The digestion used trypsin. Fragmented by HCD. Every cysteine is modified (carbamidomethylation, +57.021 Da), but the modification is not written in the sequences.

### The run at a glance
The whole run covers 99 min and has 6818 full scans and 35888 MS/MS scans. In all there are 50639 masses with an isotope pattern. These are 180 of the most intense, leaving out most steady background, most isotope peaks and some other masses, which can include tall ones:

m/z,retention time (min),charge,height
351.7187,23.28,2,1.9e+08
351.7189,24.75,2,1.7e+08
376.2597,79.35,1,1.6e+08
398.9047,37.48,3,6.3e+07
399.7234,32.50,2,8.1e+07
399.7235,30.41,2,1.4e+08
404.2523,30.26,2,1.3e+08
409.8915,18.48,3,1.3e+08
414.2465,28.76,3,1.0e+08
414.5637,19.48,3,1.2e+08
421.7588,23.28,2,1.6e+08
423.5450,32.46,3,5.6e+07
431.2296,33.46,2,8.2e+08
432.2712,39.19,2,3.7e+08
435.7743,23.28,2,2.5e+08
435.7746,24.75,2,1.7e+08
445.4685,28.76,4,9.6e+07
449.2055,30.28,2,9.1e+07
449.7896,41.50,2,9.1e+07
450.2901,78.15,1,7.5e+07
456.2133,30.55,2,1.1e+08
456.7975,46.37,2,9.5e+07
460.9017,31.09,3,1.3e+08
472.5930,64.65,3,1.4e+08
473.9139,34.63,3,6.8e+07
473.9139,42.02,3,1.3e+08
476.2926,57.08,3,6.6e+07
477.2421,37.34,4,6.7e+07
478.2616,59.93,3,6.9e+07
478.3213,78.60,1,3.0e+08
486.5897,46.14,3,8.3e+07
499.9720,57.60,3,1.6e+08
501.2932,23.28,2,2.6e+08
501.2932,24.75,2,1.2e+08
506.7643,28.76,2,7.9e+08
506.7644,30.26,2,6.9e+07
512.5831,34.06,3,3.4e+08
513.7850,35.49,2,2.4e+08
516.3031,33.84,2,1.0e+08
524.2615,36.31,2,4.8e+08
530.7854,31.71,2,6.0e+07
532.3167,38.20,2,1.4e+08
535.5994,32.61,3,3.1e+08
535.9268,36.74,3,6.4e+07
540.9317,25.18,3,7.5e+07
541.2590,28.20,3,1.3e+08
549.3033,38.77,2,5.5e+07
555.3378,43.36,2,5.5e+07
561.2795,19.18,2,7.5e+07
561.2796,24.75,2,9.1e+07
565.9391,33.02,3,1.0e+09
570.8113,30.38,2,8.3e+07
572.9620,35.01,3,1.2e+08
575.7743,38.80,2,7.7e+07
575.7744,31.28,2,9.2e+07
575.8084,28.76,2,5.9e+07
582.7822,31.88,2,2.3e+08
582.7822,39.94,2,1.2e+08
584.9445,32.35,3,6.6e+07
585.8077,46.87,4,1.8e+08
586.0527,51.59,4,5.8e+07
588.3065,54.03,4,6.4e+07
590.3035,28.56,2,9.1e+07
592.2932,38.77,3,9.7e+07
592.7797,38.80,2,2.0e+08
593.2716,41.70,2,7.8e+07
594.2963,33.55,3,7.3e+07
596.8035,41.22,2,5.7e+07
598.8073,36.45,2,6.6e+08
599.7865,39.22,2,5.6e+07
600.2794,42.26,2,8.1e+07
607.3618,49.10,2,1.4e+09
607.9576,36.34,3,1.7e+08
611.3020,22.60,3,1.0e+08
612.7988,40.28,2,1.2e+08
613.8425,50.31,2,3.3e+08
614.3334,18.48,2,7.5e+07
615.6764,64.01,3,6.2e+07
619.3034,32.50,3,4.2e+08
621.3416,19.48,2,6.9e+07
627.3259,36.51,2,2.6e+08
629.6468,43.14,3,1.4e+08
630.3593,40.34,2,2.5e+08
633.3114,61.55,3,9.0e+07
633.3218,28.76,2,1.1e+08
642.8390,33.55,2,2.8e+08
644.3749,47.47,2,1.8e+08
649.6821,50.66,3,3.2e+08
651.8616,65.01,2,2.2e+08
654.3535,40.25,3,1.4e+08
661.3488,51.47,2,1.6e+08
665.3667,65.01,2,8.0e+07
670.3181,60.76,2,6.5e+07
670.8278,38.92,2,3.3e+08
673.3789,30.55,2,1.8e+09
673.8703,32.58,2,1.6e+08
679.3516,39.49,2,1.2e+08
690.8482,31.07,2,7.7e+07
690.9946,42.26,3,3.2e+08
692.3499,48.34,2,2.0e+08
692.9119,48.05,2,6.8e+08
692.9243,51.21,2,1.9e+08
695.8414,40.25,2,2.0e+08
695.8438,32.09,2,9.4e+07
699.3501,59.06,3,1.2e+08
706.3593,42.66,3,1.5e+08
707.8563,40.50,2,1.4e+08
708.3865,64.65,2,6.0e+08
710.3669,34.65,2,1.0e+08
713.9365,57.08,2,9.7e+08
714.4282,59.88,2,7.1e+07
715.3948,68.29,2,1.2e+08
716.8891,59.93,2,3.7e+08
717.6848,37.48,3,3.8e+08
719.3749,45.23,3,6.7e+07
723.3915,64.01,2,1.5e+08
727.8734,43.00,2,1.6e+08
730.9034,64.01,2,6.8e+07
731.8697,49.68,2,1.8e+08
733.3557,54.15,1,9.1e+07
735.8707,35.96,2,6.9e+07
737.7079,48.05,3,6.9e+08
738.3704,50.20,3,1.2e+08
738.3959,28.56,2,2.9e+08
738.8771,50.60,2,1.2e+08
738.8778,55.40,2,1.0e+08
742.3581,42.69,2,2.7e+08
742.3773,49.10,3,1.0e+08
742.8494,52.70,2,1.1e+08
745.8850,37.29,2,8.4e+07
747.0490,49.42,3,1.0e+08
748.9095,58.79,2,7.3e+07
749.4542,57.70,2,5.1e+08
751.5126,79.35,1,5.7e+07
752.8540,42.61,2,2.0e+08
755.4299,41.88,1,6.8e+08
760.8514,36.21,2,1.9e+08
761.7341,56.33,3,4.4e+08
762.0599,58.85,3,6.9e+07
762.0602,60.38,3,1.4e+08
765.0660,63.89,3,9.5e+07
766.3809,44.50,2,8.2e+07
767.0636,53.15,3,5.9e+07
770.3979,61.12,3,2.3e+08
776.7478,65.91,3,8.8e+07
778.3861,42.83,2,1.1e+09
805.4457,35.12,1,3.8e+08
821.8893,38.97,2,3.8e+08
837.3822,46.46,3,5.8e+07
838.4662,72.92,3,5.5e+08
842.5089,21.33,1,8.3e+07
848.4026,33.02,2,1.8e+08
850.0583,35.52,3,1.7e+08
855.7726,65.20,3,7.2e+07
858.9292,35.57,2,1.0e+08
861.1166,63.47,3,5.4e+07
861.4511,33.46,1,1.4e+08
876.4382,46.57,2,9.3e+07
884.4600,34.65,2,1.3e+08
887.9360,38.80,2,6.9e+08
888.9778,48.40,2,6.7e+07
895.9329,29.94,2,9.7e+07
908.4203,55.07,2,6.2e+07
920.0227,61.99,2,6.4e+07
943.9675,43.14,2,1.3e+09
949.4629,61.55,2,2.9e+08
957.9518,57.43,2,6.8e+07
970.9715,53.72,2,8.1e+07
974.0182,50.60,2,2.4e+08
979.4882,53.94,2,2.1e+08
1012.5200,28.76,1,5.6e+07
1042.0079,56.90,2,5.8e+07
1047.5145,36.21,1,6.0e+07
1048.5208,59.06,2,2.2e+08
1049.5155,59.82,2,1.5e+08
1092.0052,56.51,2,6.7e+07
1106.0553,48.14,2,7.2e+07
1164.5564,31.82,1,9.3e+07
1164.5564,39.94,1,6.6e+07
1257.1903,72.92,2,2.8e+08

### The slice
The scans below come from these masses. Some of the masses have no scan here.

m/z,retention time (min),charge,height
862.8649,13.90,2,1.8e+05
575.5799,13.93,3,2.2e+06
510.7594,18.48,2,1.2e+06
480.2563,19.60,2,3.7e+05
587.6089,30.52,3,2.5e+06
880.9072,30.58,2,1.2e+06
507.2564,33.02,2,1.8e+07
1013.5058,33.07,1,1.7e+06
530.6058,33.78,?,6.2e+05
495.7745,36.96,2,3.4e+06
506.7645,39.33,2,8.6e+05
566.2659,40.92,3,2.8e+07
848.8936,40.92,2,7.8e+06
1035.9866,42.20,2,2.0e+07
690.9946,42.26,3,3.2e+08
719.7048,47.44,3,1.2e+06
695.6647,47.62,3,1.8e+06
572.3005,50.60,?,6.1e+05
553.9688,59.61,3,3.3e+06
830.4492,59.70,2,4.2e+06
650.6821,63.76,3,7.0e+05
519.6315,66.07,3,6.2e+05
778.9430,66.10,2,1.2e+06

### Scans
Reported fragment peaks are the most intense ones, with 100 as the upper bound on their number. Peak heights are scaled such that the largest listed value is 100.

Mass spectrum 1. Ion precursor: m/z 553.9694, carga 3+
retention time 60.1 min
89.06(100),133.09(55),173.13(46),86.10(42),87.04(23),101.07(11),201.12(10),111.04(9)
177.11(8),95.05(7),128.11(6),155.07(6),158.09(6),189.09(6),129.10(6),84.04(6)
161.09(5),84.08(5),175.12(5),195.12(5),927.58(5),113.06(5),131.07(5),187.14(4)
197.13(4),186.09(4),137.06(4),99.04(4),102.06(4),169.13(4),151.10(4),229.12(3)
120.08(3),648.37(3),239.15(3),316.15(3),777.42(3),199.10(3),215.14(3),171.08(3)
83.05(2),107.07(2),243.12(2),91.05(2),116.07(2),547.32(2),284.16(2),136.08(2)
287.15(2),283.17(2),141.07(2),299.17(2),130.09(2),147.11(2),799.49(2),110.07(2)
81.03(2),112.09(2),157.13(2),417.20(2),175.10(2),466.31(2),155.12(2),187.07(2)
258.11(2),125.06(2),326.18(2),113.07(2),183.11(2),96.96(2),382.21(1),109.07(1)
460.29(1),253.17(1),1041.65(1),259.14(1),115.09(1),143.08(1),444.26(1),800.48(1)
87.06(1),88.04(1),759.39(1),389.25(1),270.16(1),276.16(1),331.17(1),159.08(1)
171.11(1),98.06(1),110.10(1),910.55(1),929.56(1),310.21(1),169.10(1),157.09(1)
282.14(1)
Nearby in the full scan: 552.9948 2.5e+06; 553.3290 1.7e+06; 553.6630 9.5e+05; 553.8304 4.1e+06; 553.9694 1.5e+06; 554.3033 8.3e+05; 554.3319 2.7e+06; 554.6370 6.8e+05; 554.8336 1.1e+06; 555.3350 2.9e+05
Top candidate: NAITIGEALETSALTR (0.90)
Assigned peaks: 175.12 is y1, 276.16 is y2, 389.25 is y3, 460.29 is y4, 547.32 is y5, 648.37 is y6, 777.42 is y7, 186.09 is b2, 299.17 is b3, 259.14 is y2-NH3, 759.39 is y7-H2O, 282.14 is b3-NH3, 382.21 is b4-H2O, 87.06 is a1, 158.09 is a2, 84.04 is immonium E-H2O, 86.10 is immonium L/I, 102.06 is immonium E, 112.09 is immonium R-NH3

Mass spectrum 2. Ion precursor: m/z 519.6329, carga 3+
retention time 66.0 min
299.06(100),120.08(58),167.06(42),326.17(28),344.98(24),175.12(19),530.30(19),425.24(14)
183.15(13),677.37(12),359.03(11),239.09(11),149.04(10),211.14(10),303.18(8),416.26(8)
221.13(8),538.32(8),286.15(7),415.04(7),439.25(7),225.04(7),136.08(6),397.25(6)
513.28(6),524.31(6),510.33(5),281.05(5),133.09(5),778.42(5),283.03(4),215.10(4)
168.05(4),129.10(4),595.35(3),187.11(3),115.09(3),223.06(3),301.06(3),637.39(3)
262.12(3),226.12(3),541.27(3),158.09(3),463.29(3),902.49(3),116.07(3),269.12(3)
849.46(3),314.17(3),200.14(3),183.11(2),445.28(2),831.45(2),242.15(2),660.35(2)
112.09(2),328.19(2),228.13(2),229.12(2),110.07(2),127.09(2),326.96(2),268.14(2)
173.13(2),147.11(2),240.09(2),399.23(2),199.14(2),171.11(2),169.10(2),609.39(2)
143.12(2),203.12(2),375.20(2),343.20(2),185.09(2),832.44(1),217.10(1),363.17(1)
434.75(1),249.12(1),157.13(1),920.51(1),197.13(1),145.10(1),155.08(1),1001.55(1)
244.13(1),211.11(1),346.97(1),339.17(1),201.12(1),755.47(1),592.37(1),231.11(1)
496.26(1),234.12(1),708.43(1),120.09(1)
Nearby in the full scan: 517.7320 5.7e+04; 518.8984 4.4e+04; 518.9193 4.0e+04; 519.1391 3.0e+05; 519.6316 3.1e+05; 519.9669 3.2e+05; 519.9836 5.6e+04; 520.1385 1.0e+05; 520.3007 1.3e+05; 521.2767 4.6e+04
Top candidate: LPLDVVAATFNLQR (0.98)
Assigned peaks: 175.12 is y1, 303.18 is y2, 416.26 is y3, 530.30 is y4, 677.37 is y5, 778.42 is y6, 849.46 is y7, 425.24 is y7²⁺, 920.51 is y8, 211.14 is b2, 439.25 is b4, 538.32 is b5, 637.39 is b6, 708.43 is b7, 158.09 is y1-NH3, 286.15 is y2-NH3, 399.23 is y3-NH3, 513.28 is y4-NH3, 660.35 is y5-NH3, 831.45 is y7-H2O, 832.44 is y7-NH3, 902.49 is y8-H2O, 1001.55 is y9-H2O, 183.15 is a2, 510.33 is a5, 609.39 is a6, 226.12 is int. AAT-H2O, 242.15 is int. VAA, 244.13 is int. AAT, 314.17 is int. DVV, 326.17 is int. PLD, 328.19 is int. LDV, 363.17 is int. TFN, 375.20 is int. FNL, 524.31 is int. PLDVV, 595.35 is int. PLDVVA, 112.09 is immonium R-NH3, 120.08 is immonium F

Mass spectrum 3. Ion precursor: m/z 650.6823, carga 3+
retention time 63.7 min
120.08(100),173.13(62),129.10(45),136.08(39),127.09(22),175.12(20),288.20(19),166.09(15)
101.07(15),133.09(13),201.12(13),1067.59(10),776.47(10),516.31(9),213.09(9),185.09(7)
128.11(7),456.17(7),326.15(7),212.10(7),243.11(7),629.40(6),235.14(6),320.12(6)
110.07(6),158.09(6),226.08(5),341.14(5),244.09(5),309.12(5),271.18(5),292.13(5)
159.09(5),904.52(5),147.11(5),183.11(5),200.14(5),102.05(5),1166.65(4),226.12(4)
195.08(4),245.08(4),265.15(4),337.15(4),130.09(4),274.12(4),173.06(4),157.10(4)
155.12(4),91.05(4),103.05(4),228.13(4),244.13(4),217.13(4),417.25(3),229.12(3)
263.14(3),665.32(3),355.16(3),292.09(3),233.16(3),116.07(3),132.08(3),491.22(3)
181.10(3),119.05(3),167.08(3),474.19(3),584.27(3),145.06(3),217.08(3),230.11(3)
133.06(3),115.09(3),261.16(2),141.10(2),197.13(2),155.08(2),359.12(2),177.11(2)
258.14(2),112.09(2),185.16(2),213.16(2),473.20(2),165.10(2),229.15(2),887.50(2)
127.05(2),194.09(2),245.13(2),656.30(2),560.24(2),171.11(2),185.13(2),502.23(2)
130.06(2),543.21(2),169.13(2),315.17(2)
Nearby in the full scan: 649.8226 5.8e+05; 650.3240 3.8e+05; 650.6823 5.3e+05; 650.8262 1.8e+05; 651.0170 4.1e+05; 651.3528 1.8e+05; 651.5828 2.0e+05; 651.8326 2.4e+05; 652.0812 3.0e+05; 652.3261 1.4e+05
Top candidate: SIPDQDKVYQFIVEIR (0.99)
Assigned peaks: 175.12 is y1, 288.20 is y2, 417.25 is y3, 516.31 is y4, 629.40 is y5, 776.47 is y6, 904.52 is y7, 1067.59 is y8, 1166.65 is y9, 201.12 is b2, 158.09 is y1-NH3, 271.18 is y2-NH3, 887.50 is y7-NH3, 183.11 is b2-H2O, 173.13 is a2, 185.09 is int. PD-CO, 185.16 is int. IV-CO, 213.09 is int. PD, 213.16 is int. IV, 229.12 is int. VE, 233.16 is int. FI-CO, 235.14 is int. VY-CO, 244.09 is int. DQ, 244.13 is int. DK, 261.16 is int. FI, 263.14 is int. VY, 292.13 is int. YQ, 341.14 is int. PDQ, 359.12 is int. DQD, 456.17 is int. PDQD, 584.27 is int. PDQDK, 101.07 is immonium Q, 102.05 is immonium E, 112.09 is immonium R-NH3, 120.08 is immonium F, 136.08 is immonium Y

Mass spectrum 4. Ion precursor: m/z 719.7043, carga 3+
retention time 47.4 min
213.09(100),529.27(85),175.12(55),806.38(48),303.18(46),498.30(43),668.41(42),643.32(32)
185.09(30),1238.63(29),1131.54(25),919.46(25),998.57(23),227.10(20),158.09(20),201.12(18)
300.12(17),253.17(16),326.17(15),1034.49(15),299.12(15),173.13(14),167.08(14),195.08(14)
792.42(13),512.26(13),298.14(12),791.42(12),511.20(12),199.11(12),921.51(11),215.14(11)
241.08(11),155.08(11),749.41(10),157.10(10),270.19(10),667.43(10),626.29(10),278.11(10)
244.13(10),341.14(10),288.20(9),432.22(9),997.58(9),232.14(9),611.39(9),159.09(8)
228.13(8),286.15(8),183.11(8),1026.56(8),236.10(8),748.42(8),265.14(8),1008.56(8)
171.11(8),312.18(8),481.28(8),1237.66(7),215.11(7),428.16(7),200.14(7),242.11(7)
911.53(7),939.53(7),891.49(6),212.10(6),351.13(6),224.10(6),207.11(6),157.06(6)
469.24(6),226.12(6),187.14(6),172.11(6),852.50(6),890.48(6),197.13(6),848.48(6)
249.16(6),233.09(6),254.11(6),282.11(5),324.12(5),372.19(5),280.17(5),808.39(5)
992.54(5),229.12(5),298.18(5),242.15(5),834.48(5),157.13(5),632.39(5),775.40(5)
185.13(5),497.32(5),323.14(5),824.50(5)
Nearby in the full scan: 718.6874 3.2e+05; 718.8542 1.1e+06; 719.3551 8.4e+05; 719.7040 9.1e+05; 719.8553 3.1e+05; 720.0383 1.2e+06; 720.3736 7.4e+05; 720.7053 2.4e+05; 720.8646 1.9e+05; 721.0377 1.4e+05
Top candidate: LRLN(+0.98)IGPSSSPDIYNPEAGR (0.98)
Assigned peaks: 175.12 is y1, 232.14 is y2, 303.18 is y3, 432.22 is y4, 529.27 is y5, 265.14 is y5²⁺, 643.32 is y6, 806.38 is y7, 919.46 is y8, 1034.49 is y9, 1131.54 is y10, 270.19 is b2, 498.30 is b4, 611.39 is b5, 668.41 is b6, 852.50 is b8, 939.53 is b9, 1026.56 is b10, 1238.63 is b12, 158.09 is y1-NH3, 215.11 is y2-NH3, 286.15 is y3-NH3, 626.29 is y6-NH3, 253.17 is b2-NH3, 481.28 is b4-NH3, 834.48 is b8-H2O, 921.51 is b9-H2O, 1008.56 is b10-H2O, 824.50 is a8, 911.53 is a9, 998.57 is a10, 155.08 is int. GP, 157.10 is int. PS-CO, 167.08 is int. PS-H2O, 171.11 is int. IG, 185.09 is int. PS, 199.11 is int. PE-CO, 201.12 is int. LN(+0.98)-CO, 212.10 is int. NP, 213.09 is int. PD, 224.10 is int. GPS-H2O, 227.10 is int. PE, 229.12 is int. LN(+0.98), 242.11 is int. GPS, 278.11 is int. YN, 282.11 is int. SPD-H2O, 298.14 is int. PEA, 300.12 is int. SPD, 323.14 is int. NPE-H2O, 326.17 is int. PDI, 341.14 is int. NPE

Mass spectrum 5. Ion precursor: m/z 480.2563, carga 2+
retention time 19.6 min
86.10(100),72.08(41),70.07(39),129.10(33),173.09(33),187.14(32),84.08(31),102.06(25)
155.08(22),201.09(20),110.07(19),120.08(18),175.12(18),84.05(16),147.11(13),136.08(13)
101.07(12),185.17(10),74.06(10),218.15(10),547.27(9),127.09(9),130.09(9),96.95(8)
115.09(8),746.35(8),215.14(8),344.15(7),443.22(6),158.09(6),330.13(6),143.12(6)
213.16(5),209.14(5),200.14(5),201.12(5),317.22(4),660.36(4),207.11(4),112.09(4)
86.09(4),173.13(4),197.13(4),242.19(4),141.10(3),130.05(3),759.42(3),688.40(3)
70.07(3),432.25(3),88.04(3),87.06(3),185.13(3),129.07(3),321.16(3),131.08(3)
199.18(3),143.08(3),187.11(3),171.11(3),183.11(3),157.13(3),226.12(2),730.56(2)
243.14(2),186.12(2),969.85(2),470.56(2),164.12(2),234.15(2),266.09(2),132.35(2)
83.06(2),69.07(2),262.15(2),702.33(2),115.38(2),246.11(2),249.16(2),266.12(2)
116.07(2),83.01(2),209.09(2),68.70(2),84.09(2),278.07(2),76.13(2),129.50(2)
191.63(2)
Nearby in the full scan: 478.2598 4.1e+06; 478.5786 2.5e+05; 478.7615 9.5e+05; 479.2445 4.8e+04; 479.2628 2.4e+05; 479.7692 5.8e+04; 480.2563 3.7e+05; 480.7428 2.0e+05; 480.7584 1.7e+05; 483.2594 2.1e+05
Top candidate: AEVIDDVAK (0.99)
Assigned peaks: 147.11 is y1, 218.15 is y2, 317.22 is y3, 432.25 is y4, 547.27 is y5, 660.36 is y6, 759.42 is y7, 201.09 is b2, 129.10 is y1-H2O, 130.09 is y1-NH3, 200.14 is y2-H2O, 201.12 is y2-NH3, 173.09 is a2, 330.13 is int. DDV, 344.15 is int. IDD, 443.22 is int. VIDD, 72.08 is immonium V, 84.05 is immonium E-H2O, 84.08 is immonium K-NH3, 86.10 is immonium L/I, 88.04 is immonium D, 102.06 is immonium E

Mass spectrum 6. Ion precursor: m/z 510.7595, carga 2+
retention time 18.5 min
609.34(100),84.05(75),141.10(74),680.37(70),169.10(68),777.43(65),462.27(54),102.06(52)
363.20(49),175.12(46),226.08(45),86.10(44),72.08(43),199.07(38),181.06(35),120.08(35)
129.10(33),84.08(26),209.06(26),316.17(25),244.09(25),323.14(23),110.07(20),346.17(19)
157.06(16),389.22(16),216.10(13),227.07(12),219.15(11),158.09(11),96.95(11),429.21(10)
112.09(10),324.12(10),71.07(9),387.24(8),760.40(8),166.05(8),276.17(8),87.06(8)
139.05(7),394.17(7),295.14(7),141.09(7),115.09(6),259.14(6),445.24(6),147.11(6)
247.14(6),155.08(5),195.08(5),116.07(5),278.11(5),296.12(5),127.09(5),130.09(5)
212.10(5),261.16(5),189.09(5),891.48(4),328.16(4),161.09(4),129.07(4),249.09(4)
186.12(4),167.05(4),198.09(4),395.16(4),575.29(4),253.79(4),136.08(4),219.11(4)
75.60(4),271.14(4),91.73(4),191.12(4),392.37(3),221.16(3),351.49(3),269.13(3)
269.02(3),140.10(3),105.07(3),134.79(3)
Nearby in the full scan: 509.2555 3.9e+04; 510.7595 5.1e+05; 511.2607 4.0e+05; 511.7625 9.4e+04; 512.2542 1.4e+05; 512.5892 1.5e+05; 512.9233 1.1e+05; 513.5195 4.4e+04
Top candidate: ENPAFVSTR (0.99)
Assigned peaks: 175.12 is y1, 276.17 is y2, 363.20 is y3, 462.27 is y4, 609.34 is y5, 680.37 is y6, 777.43 is y7, 389.22 is y7²⁺, 891.48 is y8, 244.09 is b2, 158.09 is y1-NH3, 259.14 is y2-NH3, 346.17 is y3-NH3, 445.24 is y4-NH3, 760.40 is y7-NH3, 226.08 is b2-H2O, 227.07 is b2-NH3, 323.14 is b3-H2O, 324.12 is b3-NH3, 394.17 is b4-H2O, 395.16 is b4-NH3, 102.06 is a1, 216.10 is a2, 141.10 is int. PA-CO, 161.09 is int. ST-CO, 169.10 is int. PA, 189.09 is int. ST, 191.12 is int. AF-CO, 212.10 is int. NP, 219.11 is int. AF, 219.15 is int. FV-CO, 247.14 is int. FV, 316.17 is int. PAF, 72.08 is immonium V, 84.05 is immonium E-H2O, 87.06 is immonium N, 112.09 is immonium R-NH3, 120.08 is immonium F

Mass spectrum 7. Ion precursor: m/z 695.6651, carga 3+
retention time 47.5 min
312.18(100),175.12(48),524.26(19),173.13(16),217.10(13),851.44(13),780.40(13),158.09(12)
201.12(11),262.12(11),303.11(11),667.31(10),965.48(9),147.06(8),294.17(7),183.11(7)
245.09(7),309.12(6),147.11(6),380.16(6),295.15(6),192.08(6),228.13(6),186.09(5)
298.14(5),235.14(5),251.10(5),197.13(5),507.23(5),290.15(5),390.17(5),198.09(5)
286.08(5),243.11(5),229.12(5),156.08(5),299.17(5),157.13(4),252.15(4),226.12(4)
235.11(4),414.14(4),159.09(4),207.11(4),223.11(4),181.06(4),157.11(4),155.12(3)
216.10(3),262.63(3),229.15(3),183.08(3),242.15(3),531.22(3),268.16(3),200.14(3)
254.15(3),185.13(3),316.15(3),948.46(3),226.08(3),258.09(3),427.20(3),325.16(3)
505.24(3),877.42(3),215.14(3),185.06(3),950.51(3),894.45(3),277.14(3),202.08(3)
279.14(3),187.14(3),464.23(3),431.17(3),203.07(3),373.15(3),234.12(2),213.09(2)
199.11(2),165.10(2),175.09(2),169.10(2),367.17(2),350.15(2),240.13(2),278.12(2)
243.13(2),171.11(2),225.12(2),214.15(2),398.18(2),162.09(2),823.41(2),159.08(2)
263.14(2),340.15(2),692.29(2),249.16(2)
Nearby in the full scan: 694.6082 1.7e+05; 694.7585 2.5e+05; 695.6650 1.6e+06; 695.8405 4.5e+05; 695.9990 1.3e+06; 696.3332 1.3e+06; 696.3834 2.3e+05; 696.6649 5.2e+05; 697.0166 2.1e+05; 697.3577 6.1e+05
Top candidate: FNQCQLDTINALE(+14.02)PDHR (0.90)
Assigned peaks: 175.12 is y1, 312.18 is y2, 524.26 is y4, 262.63 is y4²⁺, 667.31 is y5, 780.40 is y6, 851.44 is y7, 965.48 is y8, 262.12 is b2, 390.17 is b3, 157.11 is y1-H2O, 158.09 is y1-NH3, 294.17 is y2-H2O, 295.15 is y2-NH3, 507.23 is y4-NH3, 325.16 is y5-H2O²⁺, 948.46 is y8-NH3, 245.09 is b2-NH3, 373.15 is b3-NH3, 234.12 is a2, 157.13 is int. AL-CO, 185.13 is int. AL, 186.09 is int. NA, 187.14 is int. TI-CO, 197.13 is int. TI-H2O, 200.14 is int. IN-CO, 201.12 is int. LD-CO, 213.09 is int. PD, 214.15 is int. QL-CO, 215.14 is int. TI, 228.13 is int. IN, 229.12 is int. LD, 242.15 is int. QL, 243.11 is int. NQ, 299.17 is int. INA, 350.15 is int. PDH

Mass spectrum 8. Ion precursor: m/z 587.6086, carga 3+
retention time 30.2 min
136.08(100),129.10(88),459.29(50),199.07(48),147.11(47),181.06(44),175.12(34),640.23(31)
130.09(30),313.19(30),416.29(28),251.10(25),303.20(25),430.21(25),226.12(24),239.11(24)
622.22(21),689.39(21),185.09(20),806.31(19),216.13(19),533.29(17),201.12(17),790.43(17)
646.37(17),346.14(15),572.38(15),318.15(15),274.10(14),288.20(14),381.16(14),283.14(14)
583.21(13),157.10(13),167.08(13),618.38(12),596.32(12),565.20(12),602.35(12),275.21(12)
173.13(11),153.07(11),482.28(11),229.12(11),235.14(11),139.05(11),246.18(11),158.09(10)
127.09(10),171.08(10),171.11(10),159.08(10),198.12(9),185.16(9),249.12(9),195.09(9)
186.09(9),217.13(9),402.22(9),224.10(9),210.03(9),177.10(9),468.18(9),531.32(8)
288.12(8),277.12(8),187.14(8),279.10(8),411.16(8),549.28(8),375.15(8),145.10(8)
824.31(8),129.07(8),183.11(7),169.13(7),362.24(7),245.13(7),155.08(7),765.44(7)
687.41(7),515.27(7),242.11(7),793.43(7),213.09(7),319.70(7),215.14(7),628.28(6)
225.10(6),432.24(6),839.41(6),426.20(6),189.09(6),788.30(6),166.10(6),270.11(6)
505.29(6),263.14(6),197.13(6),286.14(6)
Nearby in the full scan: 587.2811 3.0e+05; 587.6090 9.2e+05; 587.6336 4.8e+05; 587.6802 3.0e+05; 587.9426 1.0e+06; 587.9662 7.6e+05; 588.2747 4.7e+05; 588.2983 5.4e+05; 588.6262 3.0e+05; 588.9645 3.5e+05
Top candidate: HTGDGDGPSFTSADLGVK (0.99)
Assigned peaks: 147.11 is y1, 246.18 is y2, 303.20 is y3, 416.29 is y4, 531.32 is y5, 602.35 is y6, 689.39 is y7, 790.43 is y8, 239.11 is b2, 411.16 is b4, 468.18 is b5, 583.21 is b6, 640.23 is b7, 824.31 is b9, 129.10 is y1-H2O, 130.09 is y1-NH3, 565.20 is b6-H2O, 622.22 is b7-H2O, 806.31 is b9-H2O, 224.10 is int. GPS-H2O, 242.11 is int. GPS, 270.11 is int. DGP, 274.10 is int. TGD, 286.14 is int. DLG

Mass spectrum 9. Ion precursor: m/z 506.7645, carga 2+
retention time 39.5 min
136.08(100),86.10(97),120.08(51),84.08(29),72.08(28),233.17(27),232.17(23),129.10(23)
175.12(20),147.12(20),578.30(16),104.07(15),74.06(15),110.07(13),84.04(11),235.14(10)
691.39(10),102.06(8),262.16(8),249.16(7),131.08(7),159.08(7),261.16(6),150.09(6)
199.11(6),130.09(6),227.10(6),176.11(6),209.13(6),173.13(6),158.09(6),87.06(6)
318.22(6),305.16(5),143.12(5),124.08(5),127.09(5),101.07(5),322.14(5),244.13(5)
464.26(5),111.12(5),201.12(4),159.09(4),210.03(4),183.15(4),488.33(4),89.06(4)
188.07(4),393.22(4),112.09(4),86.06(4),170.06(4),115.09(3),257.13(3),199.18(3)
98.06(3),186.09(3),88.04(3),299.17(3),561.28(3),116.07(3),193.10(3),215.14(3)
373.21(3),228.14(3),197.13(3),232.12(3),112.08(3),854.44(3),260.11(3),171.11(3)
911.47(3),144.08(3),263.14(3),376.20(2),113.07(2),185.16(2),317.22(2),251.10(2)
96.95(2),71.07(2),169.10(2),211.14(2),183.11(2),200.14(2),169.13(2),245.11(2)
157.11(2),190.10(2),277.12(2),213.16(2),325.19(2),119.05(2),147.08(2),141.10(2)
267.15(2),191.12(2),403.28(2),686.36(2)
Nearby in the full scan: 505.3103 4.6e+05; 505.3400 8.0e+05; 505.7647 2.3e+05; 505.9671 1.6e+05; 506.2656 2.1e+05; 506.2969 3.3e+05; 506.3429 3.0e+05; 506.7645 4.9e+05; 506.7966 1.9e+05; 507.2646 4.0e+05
Top candidate: TGYINAAFR (0.99)
Assigned peaks: 175.12 is y1, 393.22 is y3, 464.26 is y4, 578.30 is y5, 691.39 is y6, 854.44 is y7, 911.47 is y8, 159.08 is b2, 322.14 is b3, 157.11 is y1-H2O, 158.09 is y1-NH3, 305.16 is y2-NH3, 376.20 is y3-NH3, 561.28 is y5-NH3, 74.06 is a1, 131.08 is a2, 186.09 is int. NA, 200.14 is int. IN-CO, 228.14 is int. IN, 257.13 is int. NAA, 299.17 is int. INA, 86.10 is immonium L/I, 87.06 is immonium N, 112.09 is immonium R-NH3, 120.08 is immonium F, 136.08 is immonium Y

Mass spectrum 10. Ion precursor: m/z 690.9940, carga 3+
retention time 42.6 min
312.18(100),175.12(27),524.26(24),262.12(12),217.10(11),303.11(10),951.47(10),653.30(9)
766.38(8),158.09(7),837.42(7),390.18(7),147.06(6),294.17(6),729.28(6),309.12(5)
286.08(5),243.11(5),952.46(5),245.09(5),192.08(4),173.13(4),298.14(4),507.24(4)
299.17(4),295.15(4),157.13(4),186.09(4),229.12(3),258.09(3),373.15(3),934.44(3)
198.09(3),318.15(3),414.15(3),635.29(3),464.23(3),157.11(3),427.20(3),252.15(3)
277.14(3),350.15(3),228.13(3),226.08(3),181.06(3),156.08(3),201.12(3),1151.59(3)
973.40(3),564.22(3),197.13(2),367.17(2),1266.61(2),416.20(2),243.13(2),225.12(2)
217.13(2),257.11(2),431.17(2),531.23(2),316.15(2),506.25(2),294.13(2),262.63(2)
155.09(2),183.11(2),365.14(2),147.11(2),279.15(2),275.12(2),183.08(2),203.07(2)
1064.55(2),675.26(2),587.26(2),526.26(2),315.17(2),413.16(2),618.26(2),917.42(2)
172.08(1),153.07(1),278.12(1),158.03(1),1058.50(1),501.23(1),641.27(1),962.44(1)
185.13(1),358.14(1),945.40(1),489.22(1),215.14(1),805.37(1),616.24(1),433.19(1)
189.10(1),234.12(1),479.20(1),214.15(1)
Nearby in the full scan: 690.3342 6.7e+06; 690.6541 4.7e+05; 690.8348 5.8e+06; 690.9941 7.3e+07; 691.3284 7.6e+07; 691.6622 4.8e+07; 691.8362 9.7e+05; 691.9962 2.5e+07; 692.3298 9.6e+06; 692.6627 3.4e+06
Compared with scan 7, the neutral mass is about 14.01 Da lighter. Shared peaks include scan 7's b2, b3, y1, y2, y4 and y4²⁺. Moved by the same mass: that scan's y5 to 653.30, y6 to 766.38, y7 to 837.42, y8 to 951.47.
Top candidate: FNQCQLDTINALEPDHR (0.99)
Assigned peaks: 175.12 is y1, 312.18 is y2, 427.20 is y3, 524.26 is y4, 262.63 is y4²⁺, 653.30 is y5, 766.38 is y6, 837.42 is y7, 951.47 is y8, 1064.55 is y9, 262.12 is b2, 390.18 is b3, 157.11 is y1-H2O, 158.09 is y1-NH3, 294.17 is y2-H2O, 295.15 is y2-NH3, 506.25 is y4-H2O, 507.24 is y4-NH3, 635.29 is y5-H2O, 318.15 is y5-H2O²⁺, 934.44 is y8-NH3, 245.09 is b2-NH3, 373.15 is b3-NH3, 234.12 is a2, 157.13 is int. AL-CO, 185.13 is int. AL, 186.09 is int. NA, 197.13 is int. TI-H2O, 201.12 is int. LD-CO, 215.14 is int. TI, 225.12 is int. LE-H2O, 228.13 is int. IN, 229.12 is int. LD, 243.11 is int. NQ, 243.13 is int. LE, 299.17 is int. INA, 350.15 is int. PDH

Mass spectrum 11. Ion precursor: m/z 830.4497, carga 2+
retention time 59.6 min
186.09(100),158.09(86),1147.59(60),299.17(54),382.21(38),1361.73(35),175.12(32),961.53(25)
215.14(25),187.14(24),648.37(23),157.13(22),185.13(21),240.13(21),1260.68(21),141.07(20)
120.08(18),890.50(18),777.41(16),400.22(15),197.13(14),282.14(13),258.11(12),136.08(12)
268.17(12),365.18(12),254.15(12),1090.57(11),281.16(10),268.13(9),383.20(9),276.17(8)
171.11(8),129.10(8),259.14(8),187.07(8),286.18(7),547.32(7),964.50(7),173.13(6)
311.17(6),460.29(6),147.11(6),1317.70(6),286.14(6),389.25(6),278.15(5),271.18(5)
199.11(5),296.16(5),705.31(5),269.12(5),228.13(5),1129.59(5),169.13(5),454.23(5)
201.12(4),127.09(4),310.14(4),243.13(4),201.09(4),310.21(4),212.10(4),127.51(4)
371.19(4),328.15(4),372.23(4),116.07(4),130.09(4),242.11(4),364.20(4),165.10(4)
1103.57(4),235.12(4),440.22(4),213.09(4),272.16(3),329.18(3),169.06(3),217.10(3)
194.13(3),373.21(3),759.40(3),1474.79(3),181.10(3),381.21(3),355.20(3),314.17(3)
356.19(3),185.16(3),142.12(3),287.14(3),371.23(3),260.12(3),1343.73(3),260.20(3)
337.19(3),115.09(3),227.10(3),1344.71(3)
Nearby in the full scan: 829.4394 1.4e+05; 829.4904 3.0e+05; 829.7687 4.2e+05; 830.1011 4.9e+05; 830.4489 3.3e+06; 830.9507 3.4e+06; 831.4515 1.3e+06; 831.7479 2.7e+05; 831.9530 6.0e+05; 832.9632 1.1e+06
The same neutral mass as scan 1, at another charge and at about the same time. The peaks in common include that scan's b3, y1, y2, y3, y4, y5, y6 and y7.
Top candidate: NAITIGEALETSALTR (0.99)
Assigned peaks: 175.12 is y1, 276.17 is y2, 389.25 is y3, 460.29 is y4, 547.32 is y5, 648.37 is y6, 777.41 is y7, 890.50 is y8, 961.53 is y9, 1090.57 is y10, 1147.59 is y11, 1260.68 is y12, 1361.73 is y13, 186.09 is b2, 299.17 is b3, 400.22 is b4, 259.14 is y2-NH3, 372.23 is y3-NH3, 759.40 is y7-H2O, 1129.59 is y11-H2O, 1344.71 is y13-NH3, 169.06 is b2-NH3, 281.16 is b3-H2O, 282.14 is b3-NH3, 382.21 is b4-H2O, 158.09 is a2, 271.18 is a3, 157.13 is int. AI-CO, 171.11 is int. IG, 185.13 is int. AI, 187.07 is int. GE, 187.14 is int. IT-CO, 197.13 is int. IT-H2O, 201.09 is int. EA, 215.14 is int. IT, 242.11 is int. TSA-H2O, 243.13 is int. LE, 254.15 is int. TIG-H2O, 258.11 is int. GEA, 260.12 is int. TSA, 268.17 is int. AIT-H2O, 272.16 is int. TIG, 286.18 is int. AIT, 296.16 is int. EAL-H2O, 314.17 is int. EAL, 371.19 is int. IGEA, 373.21 is int. TSAL

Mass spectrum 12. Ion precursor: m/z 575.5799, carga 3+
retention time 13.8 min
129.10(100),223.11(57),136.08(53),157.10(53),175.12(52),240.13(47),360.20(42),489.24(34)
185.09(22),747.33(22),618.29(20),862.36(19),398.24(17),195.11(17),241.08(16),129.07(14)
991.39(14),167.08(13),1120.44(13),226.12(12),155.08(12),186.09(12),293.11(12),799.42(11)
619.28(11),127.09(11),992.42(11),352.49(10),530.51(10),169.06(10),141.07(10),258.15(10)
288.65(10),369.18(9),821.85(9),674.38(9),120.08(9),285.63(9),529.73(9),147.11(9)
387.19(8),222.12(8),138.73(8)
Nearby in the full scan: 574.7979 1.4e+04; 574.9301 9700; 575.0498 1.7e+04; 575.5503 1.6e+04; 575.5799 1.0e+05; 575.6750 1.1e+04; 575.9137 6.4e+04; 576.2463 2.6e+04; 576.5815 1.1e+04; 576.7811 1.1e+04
Top candidate: PSYEKEEDEEEGQR (0.99)
Assigned peaks: 175.12 is y1, 360.20 is y3, 489.24 is y4, 618.29 is y5, 747.33 is y6, 862.36 is y7, 991.39 is y8, 1120.44 is y9, 185.09 is b2, 167.08 is b2-H2O, 157.10 is a2, 186.09 is int. GQ, 240.13 is int. EK-H2O, 258.15 is int. EK, 293.11 is int. YE, 369.18 is int. EKE-H2O, 387.19 is int. EKE, 136.08 is immonium Y

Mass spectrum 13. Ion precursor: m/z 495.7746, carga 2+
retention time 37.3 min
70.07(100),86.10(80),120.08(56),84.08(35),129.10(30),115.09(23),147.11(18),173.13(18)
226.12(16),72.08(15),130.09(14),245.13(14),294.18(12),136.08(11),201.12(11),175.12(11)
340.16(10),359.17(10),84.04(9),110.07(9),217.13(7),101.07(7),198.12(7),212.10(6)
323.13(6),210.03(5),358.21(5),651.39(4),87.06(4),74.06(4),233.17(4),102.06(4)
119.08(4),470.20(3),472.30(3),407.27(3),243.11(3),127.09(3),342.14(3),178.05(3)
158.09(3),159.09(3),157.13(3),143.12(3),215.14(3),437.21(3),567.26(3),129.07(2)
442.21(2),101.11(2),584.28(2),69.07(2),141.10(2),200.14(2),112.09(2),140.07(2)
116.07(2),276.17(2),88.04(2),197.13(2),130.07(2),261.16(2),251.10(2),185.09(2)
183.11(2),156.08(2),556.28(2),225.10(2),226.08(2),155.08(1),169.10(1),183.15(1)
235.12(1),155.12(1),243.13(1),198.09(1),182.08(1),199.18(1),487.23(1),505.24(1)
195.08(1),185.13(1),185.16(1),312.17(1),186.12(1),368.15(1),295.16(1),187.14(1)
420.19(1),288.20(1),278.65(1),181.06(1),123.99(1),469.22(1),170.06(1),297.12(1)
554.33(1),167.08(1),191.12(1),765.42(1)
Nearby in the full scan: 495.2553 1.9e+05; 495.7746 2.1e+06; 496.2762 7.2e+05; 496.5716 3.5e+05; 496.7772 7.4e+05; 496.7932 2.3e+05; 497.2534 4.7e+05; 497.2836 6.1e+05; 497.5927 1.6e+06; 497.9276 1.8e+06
Top candidate: PQNPFIFK (0.99)
Assigned peaks: 147.11 is y1, 294.18 is y2, 407.27 is y3, 554.33 is y4, 651.39 is y5, 226.12 is b2, 340.16 is b3, 437.21 is b4, 584.28 is b5, 129.10 is y1-H2O, 130.09 is y1-NH3, 276.17 is y2-H2O, 323.13 is b3-NH3, 420.19 is b4-NH3, 567.26 is b5-NH3, 198.12 is a2, 312.17 is a3, 556.28 is a5, 212.10 is int. NP, 217.13 is int. PF-CO, 233.17 is int. FI-CO, 243.11 is int. QN, 245.13 is int. PF, 261.16 is int. FI, 358.21 is int. PFI, 359.17 is int. NPF, 487.23 is int. QNPF, 70.07 is immonium P, 84.04 is immonium Q-NH3, 84.08 is immonium K-NH3, 86.10 is immonium L/I, 87.06 is immonium N, 101.07 is immonium Q, 101.11 is immonium K, 120.08 is immonium F

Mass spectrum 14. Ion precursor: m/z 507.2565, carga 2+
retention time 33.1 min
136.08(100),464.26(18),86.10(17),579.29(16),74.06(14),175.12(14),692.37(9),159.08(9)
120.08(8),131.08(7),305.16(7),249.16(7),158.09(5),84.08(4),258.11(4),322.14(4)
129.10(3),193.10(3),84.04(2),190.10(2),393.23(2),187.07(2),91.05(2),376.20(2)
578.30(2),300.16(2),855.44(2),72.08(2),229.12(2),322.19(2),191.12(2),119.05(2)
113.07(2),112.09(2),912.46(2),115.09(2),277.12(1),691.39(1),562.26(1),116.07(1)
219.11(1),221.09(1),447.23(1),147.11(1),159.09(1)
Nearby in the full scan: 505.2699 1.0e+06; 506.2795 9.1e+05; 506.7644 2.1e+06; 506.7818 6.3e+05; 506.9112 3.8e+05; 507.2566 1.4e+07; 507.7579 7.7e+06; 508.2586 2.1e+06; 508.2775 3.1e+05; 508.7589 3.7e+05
Against scan 9, this peptide measures about 0.98 Da heavier. Recurring here: scan 9's b2, b3, y1, y3 and y4. Moved by the same mass: scan 9's y5 to 579.29, y6 to 692.37, y7 to 855.44, y8 to 912.46.
Top candidate: TGYIN(+0.98)AAFR (0.99)
Assigned peaks: 175.12 is y1, 322.19 is y2, 393.23 is y3, 464.26 is y4, 579.29 is y5, 692.37 is y6, 855.44 is y7, 912.46 is y8, 159.08 is b2, 322.14 is b3, 158.09 is y1-NH3, 305.16 is y2-NH3, 376.20 is y3-NH3, 447.23 is y4-NH3, 562.26 is y5-NH3, 74.06 is a1, 131.08 is a2, 187.07 is int. N(+0.98)A, 191.12 is int. AF-CO, 193.10 is int. GY-CO, 219.11 is int. AF, 221.09 is int. GY, 229.12 is int. IN(+0.98), 258.11 is int. N(+0.98)AA, 300.16 is int. IN(+0.98)A, 86.10 is immonium L/I, 112.09 is immonium R-NH3, 120.08 is immonium F, 136.08 is immonium Y

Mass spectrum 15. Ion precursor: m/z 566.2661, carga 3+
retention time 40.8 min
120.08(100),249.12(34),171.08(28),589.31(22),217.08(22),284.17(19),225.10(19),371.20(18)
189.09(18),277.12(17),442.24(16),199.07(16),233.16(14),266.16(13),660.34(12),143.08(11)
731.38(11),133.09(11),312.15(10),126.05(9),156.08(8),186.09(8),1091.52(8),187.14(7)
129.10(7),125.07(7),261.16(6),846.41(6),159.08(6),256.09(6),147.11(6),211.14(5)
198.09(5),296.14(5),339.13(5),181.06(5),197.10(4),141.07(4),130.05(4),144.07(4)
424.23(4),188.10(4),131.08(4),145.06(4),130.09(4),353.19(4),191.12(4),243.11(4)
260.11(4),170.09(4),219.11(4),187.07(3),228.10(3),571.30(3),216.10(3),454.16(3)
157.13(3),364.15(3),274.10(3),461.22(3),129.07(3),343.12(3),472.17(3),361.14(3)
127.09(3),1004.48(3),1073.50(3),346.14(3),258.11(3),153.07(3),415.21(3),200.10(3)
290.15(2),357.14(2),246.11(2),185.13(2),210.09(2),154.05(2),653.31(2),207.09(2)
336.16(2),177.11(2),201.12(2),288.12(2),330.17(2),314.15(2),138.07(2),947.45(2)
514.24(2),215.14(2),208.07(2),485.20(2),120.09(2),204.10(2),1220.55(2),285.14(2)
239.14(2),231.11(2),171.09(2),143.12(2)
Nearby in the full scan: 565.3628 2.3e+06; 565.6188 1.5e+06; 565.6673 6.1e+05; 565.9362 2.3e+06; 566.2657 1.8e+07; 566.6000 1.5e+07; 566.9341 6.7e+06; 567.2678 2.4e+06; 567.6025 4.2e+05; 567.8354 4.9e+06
Top candidate: N(+0.98)TIFESGTDAAFASHK (0.95)
Assigned peaks: 147.11 is y1, 284.17 is y2, 371.20 is y3, 442.24 is y4, 589.31 is y5, 660.34 is y6, 731.38 is y7, 846.41 is y8, 947.45 is y9, 1004.48 is y10, 1091.52 is y11, 1220.55 is y12, 217.08 is b2, 330.17 is b3, 129.10 is y1-H2O, 130.09 is y1-NH3, 266.16 is y2-H2O, 353.19 is y3-H2O, 424.23 is y4-H2O, 571.30 is y5-H2O, 1073.50 is y11-H2O, 199.07 is b2-H2O, 312.15 is b3-H2O, 189.09 is a2, 131.08 is int. GT-CO, 141.07 is int. GT-H2O, 143.08 is int. AA, 145.06 is int. SG, 159.08 is int. GT, 187.07 is int. DA, 187.14 is int. TI-CO, 191.12 is int. AF-CO, 197.10 is int. SH-CO, 207.09 is int. SH-H2O, 215.14 is int. TI, 219.11 is int. AF, 225.10 is int. SH, 228.10 is int. SGT-H2O, 233.16 is int. IF-CO, 246.11 is int. SGT, 249.12 is int. FE-CO, 256.09 is int. ESG-H2O, 258.11 is int. DAA, 261.16 is int. IF, 274.10 is int. ESG, 277.12 is int. FE, 288.12 is int. TDA, 290.15 is int. AAF, 296.14 is int. ASH, 346.14 is int. FES-H2O, 361.14 is int. SGTD, 364.15 is int. FES, 120.08 is immonium F

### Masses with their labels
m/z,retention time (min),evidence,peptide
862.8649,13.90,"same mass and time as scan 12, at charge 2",PSYEKEEDEEEGQR
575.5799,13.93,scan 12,PSYEKEEDEEEGQR
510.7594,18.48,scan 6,ENPAFVSTR
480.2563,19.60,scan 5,AEVIDDVAK
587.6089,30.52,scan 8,HTGDGDGPSFTSADLGVK
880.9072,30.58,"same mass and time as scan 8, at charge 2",HTGDGDGPSFTSADLGVK
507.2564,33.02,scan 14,TGYIN(+0.98)AAFR
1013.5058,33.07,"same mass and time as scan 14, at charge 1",TGYIN(+0.98)AAFR
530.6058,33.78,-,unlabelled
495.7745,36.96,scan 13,PQNPFIFK
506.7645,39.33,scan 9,TGYINAAFR
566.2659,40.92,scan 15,N(+0.98)TIFESGTDAAFASHK
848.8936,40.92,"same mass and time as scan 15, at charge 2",N(+0.98)TIFESGTDAAFASHK
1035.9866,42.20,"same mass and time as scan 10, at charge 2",FNQCQLDTINALEPDHR
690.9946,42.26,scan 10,FNQCQLDTINALEPDHR
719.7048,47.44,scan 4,LRLN(+0.98)IGPSSSPDIYNPEAGR
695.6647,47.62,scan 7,FNQCQLDTINALE(+14.02)PDHR
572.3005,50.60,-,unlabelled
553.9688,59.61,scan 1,NAITIGEALETSALTR
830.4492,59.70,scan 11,NAITIGEALETSALTR
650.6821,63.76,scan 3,SIPDQDKVYQFIVEIR
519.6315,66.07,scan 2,LPLDVVAATFNLQR
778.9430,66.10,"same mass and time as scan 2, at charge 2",LPLDVVAATFNLQR